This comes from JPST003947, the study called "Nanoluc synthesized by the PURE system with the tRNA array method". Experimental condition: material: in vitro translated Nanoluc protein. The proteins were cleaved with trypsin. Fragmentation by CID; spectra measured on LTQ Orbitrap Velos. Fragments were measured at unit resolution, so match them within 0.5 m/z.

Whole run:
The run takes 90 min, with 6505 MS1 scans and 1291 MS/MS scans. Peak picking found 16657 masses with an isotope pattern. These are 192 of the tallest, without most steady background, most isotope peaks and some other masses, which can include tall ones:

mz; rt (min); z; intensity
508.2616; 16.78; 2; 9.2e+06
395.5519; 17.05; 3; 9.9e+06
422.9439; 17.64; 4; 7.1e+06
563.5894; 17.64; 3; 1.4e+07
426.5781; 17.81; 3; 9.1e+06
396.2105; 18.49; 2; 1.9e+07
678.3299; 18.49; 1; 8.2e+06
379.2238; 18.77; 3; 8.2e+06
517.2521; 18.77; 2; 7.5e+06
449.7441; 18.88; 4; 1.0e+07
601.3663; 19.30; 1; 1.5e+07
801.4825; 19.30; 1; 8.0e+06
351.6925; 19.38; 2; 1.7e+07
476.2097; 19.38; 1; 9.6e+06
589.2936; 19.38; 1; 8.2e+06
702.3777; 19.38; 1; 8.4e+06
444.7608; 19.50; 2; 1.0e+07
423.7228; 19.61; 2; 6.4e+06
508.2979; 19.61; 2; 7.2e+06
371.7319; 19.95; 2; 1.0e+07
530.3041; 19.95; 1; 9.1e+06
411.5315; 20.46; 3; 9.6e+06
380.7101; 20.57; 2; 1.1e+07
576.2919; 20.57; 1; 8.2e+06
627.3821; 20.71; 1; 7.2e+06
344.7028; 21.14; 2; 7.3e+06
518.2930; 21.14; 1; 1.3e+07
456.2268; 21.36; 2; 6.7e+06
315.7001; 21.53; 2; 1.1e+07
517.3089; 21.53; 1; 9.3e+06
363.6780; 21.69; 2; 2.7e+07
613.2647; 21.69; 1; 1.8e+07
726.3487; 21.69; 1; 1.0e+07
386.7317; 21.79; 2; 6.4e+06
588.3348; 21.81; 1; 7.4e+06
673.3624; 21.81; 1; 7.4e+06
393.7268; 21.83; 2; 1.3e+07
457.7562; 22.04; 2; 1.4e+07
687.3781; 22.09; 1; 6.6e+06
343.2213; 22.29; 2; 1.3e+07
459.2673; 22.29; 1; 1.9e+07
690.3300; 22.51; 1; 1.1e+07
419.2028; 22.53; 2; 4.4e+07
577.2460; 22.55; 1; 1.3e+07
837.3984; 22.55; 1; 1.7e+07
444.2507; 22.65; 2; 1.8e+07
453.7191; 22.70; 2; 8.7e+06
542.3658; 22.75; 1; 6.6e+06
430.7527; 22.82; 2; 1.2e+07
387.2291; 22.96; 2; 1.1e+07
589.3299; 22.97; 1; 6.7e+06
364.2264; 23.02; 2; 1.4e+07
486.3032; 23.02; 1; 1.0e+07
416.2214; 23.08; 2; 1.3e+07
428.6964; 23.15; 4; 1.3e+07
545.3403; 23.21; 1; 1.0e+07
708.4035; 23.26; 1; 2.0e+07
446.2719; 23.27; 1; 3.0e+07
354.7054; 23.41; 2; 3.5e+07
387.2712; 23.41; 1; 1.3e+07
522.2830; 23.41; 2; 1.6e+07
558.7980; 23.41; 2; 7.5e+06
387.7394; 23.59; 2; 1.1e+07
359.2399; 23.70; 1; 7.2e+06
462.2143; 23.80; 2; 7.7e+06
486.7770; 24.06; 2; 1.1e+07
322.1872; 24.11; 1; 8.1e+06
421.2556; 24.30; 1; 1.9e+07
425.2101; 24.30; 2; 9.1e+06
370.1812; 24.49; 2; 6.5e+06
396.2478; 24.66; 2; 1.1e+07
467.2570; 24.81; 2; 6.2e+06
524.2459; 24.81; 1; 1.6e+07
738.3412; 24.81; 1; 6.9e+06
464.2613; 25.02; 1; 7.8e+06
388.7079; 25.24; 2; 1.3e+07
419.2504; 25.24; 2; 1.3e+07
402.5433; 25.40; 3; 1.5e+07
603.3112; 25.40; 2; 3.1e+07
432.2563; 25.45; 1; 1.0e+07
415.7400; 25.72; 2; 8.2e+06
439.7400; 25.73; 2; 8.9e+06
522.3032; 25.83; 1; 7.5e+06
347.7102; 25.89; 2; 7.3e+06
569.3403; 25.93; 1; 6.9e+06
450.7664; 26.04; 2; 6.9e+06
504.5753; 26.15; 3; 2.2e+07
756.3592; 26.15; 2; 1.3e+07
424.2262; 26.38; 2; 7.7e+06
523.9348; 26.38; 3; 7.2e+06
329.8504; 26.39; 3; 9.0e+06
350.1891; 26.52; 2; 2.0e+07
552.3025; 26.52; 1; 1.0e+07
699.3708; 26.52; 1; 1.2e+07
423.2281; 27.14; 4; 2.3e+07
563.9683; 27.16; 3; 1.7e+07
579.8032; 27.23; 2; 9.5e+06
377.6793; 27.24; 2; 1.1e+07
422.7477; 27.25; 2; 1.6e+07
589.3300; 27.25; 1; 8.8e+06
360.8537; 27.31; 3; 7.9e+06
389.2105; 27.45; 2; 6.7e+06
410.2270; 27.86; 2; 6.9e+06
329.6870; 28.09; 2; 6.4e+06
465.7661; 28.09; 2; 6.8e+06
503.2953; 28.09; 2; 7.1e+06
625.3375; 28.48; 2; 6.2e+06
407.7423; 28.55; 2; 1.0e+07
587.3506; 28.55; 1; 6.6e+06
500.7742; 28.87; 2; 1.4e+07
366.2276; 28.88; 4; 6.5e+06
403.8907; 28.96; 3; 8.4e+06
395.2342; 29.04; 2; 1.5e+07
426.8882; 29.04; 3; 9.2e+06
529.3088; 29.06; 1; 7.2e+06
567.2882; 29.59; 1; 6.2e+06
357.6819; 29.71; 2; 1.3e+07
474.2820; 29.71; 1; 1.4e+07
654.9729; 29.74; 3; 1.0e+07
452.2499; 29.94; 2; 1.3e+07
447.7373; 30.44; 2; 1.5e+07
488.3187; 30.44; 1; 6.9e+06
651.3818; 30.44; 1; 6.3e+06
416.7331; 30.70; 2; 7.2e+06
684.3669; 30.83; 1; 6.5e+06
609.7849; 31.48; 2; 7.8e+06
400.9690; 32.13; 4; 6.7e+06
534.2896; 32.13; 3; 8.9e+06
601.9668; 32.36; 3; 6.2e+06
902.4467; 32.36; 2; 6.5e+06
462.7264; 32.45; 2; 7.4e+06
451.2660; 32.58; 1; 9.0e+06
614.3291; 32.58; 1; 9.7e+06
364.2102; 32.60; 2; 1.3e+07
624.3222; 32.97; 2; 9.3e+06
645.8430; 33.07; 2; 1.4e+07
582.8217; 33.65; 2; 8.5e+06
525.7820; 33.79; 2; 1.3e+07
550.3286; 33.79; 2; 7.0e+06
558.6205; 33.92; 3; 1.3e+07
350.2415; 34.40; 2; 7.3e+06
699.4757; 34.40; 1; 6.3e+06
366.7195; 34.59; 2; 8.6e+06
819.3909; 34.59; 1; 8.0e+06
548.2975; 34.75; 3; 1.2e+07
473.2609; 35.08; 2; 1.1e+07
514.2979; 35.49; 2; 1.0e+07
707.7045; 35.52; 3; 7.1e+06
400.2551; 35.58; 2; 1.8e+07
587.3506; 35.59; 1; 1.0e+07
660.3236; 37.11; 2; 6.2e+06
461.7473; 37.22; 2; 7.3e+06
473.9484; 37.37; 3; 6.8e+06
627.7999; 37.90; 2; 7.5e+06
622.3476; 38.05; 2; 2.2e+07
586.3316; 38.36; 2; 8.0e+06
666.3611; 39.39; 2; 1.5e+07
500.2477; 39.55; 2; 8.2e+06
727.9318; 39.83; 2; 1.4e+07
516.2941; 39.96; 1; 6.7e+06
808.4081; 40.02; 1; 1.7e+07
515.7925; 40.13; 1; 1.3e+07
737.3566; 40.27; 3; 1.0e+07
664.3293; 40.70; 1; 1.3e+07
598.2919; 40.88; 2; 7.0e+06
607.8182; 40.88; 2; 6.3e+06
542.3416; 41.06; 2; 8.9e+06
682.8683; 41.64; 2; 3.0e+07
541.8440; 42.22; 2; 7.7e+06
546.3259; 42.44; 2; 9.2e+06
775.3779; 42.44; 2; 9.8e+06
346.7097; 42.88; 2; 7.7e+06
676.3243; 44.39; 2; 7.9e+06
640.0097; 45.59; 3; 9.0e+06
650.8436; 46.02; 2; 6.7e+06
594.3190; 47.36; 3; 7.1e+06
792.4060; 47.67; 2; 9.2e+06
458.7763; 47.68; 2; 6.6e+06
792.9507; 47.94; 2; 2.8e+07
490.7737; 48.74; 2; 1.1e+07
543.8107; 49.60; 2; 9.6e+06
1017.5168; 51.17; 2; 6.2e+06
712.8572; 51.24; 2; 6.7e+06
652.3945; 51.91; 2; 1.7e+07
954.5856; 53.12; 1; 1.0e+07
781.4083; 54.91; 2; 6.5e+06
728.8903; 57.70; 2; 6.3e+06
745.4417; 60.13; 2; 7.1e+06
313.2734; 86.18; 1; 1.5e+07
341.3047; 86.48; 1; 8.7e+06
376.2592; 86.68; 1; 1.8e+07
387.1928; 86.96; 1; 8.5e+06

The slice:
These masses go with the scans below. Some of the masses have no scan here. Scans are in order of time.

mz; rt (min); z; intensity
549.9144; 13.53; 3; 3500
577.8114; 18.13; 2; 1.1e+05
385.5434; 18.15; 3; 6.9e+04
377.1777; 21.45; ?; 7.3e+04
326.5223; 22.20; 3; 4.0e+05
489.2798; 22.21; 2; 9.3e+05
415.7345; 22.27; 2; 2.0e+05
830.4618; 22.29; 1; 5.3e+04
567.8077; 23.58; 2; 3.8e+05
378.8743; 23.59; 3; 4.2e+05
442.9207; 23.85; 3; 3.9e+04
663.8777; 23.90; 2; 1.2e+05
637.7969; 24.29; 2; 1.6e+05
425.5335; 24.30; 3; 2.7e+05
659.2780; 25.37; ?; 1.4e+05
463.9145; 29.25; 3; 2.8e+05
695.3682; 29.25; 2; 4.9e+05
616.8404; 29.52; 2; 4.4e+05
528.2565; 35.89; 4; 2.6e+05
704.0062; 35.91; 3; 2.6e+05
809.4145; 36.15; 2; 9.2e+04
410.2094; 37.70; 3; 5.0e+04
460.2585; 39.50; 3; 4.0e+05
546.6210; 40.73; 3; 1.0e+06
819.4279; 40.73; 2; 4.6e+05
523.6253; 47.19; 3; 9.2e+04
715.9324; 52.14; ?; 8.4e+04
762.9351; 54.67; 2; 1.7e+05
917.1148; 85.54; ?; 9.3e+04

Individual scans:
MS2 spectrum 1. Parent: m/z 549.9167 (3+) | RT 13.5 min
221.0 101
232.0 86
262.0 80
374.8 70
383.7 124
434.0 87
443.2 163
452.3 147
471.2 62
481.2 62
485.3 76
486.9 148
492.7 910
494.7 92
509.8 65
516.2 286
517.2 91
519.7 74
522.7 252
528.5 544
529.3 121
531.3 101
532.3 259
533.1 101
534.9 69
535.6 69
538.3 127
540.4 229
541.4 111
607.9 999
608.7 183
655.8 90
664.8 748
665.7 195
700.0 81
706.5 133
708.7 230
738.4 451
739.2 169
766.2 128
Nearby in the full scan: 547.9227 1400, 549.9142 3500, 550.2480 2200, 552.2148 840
Rank 1: TAM[Oxidation]NPVDHPHGGGEGR, probability 0.99
Ion assignments: 607.9 = y12^2; 492.7 = y14^3; 664.8 = y13^2; 738.4 = y14^2; 532.3 = y6; 708.7 = b14^2; 452.3 = y9^2; 766.2 = y8; 383.7 = y8^2; 531.3 = b5; 533.1 = y6 iso1; 434.0 = b4; 232.0 = y2; 700.0 = b14-H2O^2; 374.8 = y8-H2O^2; 509.8 = y10^2; 481.2 = b9-H2O^2

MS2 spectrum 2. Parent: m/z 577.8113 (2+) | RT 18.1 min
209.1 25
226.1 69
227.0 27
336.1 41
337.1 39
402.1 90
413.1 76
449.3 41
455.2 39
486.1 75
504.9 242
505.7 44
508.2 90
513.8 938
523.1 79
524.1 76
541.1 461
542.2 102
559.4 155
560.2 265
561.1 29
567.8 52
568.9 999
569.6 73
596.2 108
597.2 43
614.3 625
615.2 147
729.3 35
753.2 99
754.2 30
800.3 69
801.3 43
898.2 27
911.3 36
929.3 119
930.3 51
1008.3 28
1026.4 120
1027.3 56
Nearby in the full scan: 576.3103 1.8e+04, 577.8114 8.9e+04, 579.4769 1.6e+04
Rank 1: KPEADPDRVK, probability 0.99
Ion assignments: 568.9 = parent-H2O^2; 513.8 = y9^2; 614.3 = y5; 541.1 = b5; 504.9 = b9^2 or y9-H2O^2; 615.2 = y5 iso1; 1026.4 = y9; 929.3 = y8; 596.2 = y5-H2O; 542.2 = b5 iso1; 753.2 = b7; 402.1 = y3; 523.1 = b5-H2O; 800.3 = y7; 226.1 = b2; 1027.3 = y9 iso1; 930.3 = y8 iso1; 801.3 = y7 iso1; 911.3 = y8-H2O; 729.3 = y6; 754.2 = b7 iso1; 209.1 = b2-NH3

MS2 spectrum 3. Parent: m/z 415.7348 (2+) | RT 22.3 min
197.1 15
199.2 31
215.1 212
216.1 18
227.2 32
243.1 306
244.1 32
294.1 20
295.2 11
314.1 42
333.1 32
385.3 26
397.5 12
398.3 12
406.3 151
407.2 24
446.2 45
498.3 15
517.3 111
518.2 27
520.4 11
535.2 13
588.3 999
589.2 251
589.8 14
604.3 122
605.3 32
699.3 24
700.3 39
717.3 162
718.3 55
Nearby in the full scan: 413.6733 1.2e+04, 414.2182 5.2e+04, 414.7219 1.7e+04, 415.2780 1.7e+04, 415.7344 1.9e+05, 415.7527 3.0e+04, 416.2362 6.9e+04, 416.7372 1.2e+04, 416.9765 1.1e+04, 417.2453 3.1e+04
Rank 1: IEAALADK, probability 0.99
Ion assignments: 588.3 = y6; 243.1 = b2; 589.2 = y6 iso1; 215.1 = a2; 717.3 = y7; 406.3 = parent-H2O^2; 517.3 = y5; 718.3 = y7 iso1; 446.2 = y4; 314.1 = b3; 700.3 = y7-NH3; 333.1 = y3; 518.2 = y5 iso1; 385.3 = b4; 699.3 = y7-H2O; 498.3 = b5

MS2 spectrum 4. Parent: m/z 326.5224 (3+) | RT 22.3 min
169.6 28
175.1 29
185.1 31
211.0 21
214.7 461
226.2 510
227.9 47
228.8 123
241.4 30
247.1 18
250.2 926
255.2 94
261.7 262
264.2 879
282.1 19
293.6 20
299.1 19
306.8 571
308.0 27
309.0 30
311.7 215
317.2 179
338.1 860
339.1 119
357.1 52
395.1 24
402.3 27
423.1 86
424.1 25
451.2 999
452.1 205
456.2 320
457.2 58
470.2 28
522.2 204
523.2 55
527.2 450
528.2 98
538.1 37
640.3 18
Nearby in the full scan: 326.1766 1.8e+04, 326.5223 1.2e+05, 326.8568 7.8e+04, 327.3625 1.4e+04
Rank 1: AREVALYR, probability 0.99
Ion assignments: 451.2 = y3; 264.2 = b5^2; 338.1 = y2; 226.2 = y3^2; 527.2 = b5; 456.2 = b4; 261.7 = y4^2; 452.1 = y3 iso1; 522.2 = y4; 228.8 = b4^2; 528.2 = b5 iso1; 255.2 = b5-H2O^2; 457.2 = b4 iso1; 523.2 = y4 iso1; 357.1 = b3; 175.1 = y1; 169.6 = y2^2; 402.3 = b7^2; 211.0 = b2-NH3; 640.3 = b6

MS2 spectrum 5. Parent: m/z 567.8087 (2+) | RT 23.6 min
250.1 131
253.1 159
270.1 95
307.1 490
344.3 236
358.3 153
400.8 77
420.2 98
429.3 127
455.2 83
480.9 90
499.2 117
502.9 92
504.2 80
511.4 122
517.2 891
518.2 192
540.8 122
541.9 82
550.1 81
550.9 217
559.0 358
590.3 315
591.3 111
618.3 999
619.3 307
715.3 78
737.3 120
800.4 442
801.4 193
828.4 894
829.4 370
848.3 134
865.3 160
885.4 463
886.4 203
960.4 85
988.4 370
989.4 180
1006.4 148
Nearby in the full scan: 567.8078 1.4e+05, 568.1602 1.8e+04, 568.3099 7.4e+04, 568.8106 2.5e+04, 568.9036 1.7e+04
Rank 1: IRQGYPIGCK, probability 0.99
Ion assignments: 618.3 = b5; 828.4 = b7; 517.2 = y5; 307.1 = y3; 885.4 = b8; 988.4 = b9; 829.4 = b7 iso1; 559.0 = parent-H2O^2; 619.3 = b5 iso1; 886.4 = b8 iso1; 518.2 = y5 iso1; 989.4 = b9 iso1; 865.3 = y8; 253.1 = b2-NH3; 358.3 = b6^2; 848.3 = y8-NH3; 250.1 = y2; 511.4 = y9^2; 737.3 = y7; 499.2 = y5-H2O; 420.2 = y4; 270.1 = b2; 960.4 = a9; 455.2 = b4; 715.3 = b6

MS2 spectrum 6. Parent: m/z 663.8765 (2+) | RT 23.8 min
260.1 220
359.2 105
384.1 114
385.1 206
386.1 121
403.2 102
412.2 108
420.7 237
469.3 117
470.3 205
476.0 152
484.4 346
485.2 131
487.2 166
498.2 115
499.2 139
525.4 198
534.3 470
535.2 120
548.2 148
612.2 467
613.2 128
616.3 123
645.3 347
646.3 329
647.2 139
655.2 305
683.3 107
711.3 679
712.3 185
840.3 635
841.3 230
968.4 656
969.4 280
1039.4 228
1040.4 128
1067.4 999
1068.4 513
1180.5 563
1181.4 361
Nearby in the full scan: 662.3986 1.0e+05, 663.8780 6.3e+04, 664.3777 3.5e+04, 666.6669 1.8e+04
Rank 1: RQQAQVEQVLK, probability 0.99
Ion assignments: 1067.4 = b9; 711.3 = b6; 968.4 = b8; 840.3 = b7; 1180.5 = b10; 1068.4 = b9 iso1; 534.3 = b9^2; 612.2 = b5; 1181.4 = b10 iso1; 655.2 = parent-H2O^2; 969.4 = b8 iso1; 420.7 = b7^2; 841.3 = b7 iso1; 1039.4 = a9; 260.1 = y2; 385.1 = a3; 470.3 = y4-NH3; 712.3 = b6 iso1; 487.2 = y4; 613.2 = b5 iso1; 616.3 = y5; 469.3 = y4-H2O; 683.3 = a6; 359.2 = y3

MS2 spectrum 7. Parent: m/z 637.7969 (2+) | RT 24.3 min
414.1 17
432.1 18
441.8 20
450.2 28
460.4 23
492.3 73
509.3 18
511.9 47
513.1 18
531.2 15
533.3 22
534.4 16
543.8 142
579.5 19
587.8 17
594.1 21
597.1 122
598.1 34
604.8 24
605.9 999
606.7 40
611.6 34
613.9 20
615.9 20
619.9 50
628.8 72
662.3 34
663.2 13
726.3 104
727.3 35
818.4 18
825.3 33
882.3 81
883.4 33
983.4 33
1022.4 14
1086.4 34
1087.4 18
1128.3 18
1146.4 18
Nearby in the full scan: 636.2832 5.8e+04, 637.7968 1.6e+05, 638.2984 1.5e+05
Rank 1: STCTGVEM[Oxidation]FRK, probability 0.99
Ion assignments: 543.8 = y9^2; 597.1 = y4; 726.3 = y5; 882.3 = y7; 492.3 = y8^2; 628.8 = parent-H2O^2; 727.3 = y5 iso1; 598.1 = y4 iso1; 1086.4 = y9; 983.4 = y8; 883.4 = y7 iso1; 450.2 = y3; 441.8 = y7^2; 1087.4 = y9 iso1

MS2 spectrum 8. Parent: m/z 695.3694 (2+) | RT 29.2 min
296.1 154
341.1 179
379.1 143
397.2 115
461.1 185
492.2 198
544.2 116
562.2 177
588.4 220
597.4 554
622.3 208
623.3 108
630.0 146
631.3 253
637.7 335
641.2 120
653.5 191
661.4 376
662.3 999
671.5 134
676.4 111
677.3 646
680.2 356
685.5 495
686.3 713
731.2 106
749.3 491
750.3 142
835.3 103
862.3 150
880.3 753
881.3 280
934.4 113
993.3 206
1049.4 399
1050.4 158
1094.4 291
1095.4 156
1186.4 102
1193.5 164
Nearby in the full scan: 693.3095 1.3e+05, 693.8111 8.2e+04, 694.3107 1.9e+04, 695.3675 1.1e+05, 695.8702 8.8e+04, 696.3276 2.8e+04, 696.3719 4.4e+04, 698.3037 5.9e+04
Rank 1: PVVTIMGHVDHGK, probability 0.99
Ion assignments: 880.3 = y8; 686.3 = parent-H2O^2; 597.4 = y11^2; 749.3 = y7; 1049.4 = b10; 680.2 = b7-H2O; 1094.4 = y10; 881.3 = y8 iso1; 588.4 = y11-H2O^2; 622.3 = b12^2; 993.3 = y9; 492.2 = b5-H2O; 341.1 = y3; 1193.5 = y11; 1050.4 = b10 iso1; 1095.4 = y10 iso1; 296.1 = b3; 862.3 = y8-H2O; 379.1 = b4-H2O; 750.3 = y7 iso1; 641.2 = b6; 397.2 = b4; 934.4 = b9; 731.2 = y7-H2O; 835.3 = b8; 1186.4 = b11

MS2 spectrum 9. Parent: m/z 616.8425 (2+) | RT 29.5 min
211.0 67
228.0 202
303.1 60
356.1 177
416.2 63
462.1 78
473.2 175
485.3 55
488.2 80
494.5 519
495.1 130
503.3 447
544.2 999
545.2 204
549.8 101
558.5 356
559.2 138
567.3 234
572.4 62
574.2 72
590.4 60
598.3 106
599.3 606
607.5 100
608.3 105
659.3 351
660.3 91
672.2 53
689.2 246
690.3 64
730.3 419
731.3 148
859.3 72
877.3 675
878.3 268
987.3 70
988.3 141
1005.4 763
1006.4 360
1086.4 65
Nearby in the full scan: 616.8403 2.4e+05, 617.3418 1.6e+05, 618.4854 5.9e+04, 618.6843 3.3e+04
Rank 1: VQQFADAGIRK, probability 0.99
Ion assignments: 544.2 = y5; 1005.4 = y9; 877.3 = y8; 503.3 = y9^2 or b4; 730.3 = y7; 1006.4 = y9 iso1; 659.3 = y6; 878.3 = y8 iso1; 689.2 = b6; 567.3 = y10^2; 545.2 = y5 iso1; 228.0 = b2; 356.1 = b3; 473.2 = y4; 731.3 = y7 iso1; 988.3 = y9-NH3; 607.5 = parent-H2O^2; 660.3 = y6 iso1; 859.3 = y8-H2O; 574.2 = b5; 987.3 = y9-H2O; 211.0 = b2-NH3; 1086.4 = b10; 690.3 = b6 iso1; 416.2 = y3; 303.1 = y2; 672.2 = b6-NH3

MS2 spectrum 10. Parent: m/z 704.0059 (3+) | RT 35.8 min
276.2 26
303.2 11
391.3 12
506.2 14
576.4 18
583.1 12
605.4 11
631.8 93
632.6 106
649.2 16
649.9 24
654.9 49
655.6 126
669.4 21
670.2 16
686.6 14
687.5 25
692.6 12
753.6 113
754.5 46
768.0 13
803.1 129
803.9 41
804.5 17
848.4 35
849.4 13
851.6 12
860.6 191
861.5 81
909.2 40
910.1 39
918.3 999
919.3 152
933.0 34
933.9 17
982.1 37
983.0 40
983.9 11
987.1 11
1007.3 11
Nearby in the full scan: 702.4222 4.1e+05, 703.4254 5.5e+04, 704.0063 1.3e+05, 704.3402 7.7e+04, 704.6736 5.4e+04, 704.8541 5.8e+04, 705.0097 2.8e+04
Rank 1: FKDDVNEVRNGMECGIGVK, probability 0.99
Ion assignments: 918.3 = y17^2; 860.6 = y16^2; 803.1 = y15^2; 655.6 = b18^3; 753.6 = y14^2; 631.8 = y12^2; 909.2 = y17-H2O^2; 982.1 = y18^2; 848.4 = b7; 933.0 = b17^2; 276.2 = b2; 849.4 = b7 iso1

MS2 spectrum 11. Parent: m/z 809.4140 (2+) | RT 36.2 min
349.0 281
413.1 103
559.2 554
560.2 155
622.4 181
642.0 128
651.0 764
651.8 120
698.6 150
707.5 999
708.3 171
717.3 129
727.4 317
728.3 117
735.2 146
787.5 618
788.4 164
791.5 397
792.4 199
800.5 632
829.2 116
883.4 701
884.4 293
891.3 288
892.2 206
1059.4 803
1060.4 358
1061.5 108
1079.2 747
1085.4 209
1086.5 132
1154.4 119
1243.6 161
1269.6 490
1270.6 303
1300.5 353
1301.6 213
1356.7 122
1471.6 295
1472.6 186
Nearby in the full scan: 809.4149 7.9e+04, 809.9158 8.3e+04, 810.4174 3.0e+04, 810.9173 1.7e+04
Rank 1: GFIGGTSDRPAPISDK, probability 0.99
Ion assignments: 707.5 = y14^2; 1059.4 = b11; 651.0 = y13^2; 883.4 = y8; 800.5 = parent-H2O^2; 559.2 = y5; 1269.6 = b13; 1060.4 = b11 iso1; 1300.5 = y13; 727.4 = y7; 1270.6 = b13 iso1; 1471.6 = b15; 884.4 = y8 iso1; 891.3 = b9; 349.0 = y3; 1301.6 = y13 iso1; 1085.4 = y10; 892.2 = b9 iso1; 1472.6 = b15 iso1; 622.4 = y12^2; 1243.6 = y12; 560.2 = y5 iso1; 735.2 = b8; 1086.5 = y10 iso1; 717.3 = b8-H2O; 1356.7 = b14; 728.3 = y7 iso1

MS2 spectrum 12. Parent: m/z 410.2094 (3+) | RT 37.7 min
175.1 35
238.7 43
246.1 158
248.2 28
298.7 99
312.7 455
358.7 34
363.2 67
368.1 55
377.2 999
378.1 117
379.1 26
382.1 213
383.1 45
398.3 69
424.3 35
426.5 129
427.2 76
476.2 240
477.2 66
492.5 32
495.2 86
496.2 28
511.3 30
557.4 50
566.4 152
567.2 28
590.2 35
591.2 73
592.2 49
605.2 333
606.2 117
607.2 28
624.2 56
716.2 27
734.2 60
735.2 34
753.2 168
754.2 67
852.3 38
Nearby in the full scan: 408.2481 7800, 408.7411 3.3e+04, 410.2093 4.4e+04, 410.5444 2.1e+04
Rank 1: PFHIEEVMAR, probability 0.99
Ion assignments: 377.2 = y3 or b6^2; 312.7 = b5^2; 605.2 = y5; 476.2 = y4; 382.1 = b3; 753.2 = b6; 246.1 = y2; 566.4 = y9^2; 426.5 = b7^2; 606.2 = y5 iso1; 495.2 = b4; 754.2 = b6 iso1; 734.2 = y6; 624.2 = b5; 383.1 = b3 iso1; 238.7 = y4^2; 852.3 = b7; 424.3 = y7^2; 175.1 = y1; 248.2 = b4^2; 496.2 = b4 iso1; 716.2 = y6-H2O

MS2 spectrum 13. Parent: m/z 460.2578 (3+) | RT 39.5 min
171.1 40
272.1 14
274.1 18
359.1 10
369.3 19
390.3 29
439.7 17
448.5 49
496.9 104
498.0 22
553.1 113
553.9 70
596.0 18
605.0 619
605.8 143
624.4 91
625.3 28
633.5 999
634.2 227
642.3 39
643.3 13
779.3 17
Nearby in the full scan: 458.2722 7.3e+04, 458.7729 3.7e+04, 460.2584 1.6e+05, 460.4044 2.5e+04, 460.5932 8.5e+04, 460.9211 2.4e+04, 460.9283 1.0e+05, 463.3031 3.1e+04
Rank 1: LGCINVHGSLLPR, probability 0.99
Ion assignments: 633.5 = y12^2; 605.0 = y11^2; 553.1 = y10^2; 496.9 = y9^2; 624.4 = y12-H2O^2 or y6-H2O; 171.1 = b2; 642.3 = y6; 390.3 = y7^2; 779.3 = y7; 272.1 = y2; 643.3 = y6 iso1

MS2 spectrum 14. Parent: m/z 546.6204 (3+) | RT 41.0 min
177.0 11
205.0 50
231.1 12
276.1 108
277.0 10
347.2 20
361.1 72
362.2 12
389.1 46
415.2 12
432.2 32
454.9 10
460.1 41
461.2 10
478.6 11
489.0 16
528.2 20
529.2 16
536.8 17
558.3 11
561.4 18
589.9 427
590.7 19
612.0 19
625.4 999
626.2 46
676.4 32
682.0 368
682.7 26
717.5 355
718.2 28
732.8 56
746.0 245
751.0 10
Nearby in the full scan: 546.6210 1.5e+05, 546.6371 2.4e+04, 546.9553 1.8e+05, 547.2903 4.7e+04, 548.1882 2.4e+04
Rank 1: FGAIAGCMVTEGVVKR, probability 0.99
Ion assignments: 625.4 = y12^2; 589.9 = y11^2; 682.0 = y13^2; 717.5 = y14^2; 746.0 = y15^2; 276.1 = b3; 361.1 = a4; 205.0 = b2; 389.1 = b4; 460.1 = b5; 432.2 = a5; 461.2 = b5 iso1

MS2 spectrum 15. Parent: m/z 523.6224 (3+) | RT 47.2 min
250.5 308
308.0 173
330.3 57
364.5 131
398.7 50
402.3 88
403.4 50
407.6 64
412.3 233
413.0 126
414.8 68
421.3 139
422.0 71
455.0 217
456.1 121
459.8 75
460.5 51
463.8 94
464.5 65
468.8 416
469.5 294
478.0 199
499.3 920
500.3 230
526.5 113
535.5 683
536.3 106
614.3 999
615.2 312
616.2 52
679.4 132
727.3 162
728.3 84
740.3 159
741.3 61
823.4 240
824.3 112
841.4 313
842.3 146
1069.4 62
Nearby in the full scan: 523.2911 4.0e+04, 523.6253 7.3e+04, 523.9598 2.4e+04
Rank 1: none found

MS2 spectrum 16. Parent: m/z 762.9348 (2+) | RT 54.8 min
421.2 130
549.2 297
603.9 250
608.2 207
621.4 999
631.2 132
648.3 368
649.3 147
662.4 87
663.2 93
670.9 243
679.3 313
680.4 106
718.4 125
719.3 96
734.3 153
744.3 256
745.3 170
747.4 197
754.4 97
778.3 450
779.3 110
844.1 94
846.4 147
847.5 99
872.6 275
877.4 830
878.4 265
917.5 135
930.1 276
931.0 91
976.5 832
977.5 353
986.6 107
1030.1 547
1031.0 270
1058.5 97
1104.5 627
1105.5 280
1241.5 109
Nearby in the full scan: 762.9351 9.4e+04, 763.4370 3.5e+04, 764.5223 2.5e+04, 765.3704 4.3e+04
Rank 1: ALVHQVVVAYAAGAR, probability 0.99
Ion assignments: 621.4 = y12^2; 976.5 = y10; 877.4 = y9; 1104.5 = y11; 778.3 = y8; 648.3 = b6; 977.5 = y10 iso1; 679.3 = y7; 549.2 = b5; 1105.5 = y11 iso1; 878.4 = y9 iso1; 670.9 = y13^2; 608.2 = y6; 747.4 = b7; 846.4 = b8; 649.3 = b6 iso1; 917.5 = b9; 631.2 = b6-NH3; 421.2 = b4; 779.3 = y8 iso1; 1241.5 = y12; 680.4 = y7 iso1; 847.5 = b8 iso1

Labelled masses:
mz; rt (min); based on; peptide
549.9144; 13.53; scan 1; TAM[Oxidation]NPVDHPHGGGEGR
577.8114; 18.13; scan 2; KPEADPDRVK
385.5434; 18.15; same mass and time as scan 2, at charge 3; KPEADPDRVK
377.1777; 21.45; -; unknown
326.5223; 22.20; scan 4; AREVALYR
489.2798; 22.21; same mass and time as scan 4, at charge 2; AREVALYR
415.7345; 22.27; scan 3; IEAALADK
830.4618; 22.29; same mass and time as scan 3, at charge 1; IEAALADK
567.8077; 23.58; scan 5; IRQGYPIGCK
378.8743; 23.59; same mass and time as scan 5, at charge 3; IRQGYPIGCK
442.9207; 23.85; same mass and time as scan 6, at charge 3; RQQAQVEQVLK
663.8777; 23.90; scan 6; RQQAQVEQVLK
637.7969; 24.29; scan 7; STCTGVEM[Oxidation]FRK
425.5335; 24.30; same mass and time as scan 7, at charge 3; STCTGVEM[Oxidation]FRK
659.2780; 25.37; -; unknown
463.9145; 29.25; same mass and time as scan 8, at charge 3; PVVTIMGHVDHGK
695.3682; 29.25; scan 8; PVVTIMGHVDHGK
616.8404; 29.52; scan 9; VQQFADAGIRK
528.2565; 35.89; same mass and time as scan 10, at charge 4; FKDDVNEVRNGMECGIGVK
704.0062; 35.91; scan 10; FKDDVNEVRNGMECGIGVK
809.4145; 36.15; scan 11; GFIGGTSDRPAPISDK
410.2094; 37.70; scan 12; PFHIEEVMAR
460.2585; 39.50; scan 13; LGCINVHGSLLPR
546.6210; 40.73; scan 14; FGAIAGCMVTEGVVKR
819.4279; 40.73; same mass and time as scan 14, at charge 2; FGAIAGCMVTEGVVKR
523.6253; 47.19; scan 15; unknown
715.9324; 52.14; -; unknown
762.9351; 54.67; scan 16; ALVHQVVVAYAAGAR
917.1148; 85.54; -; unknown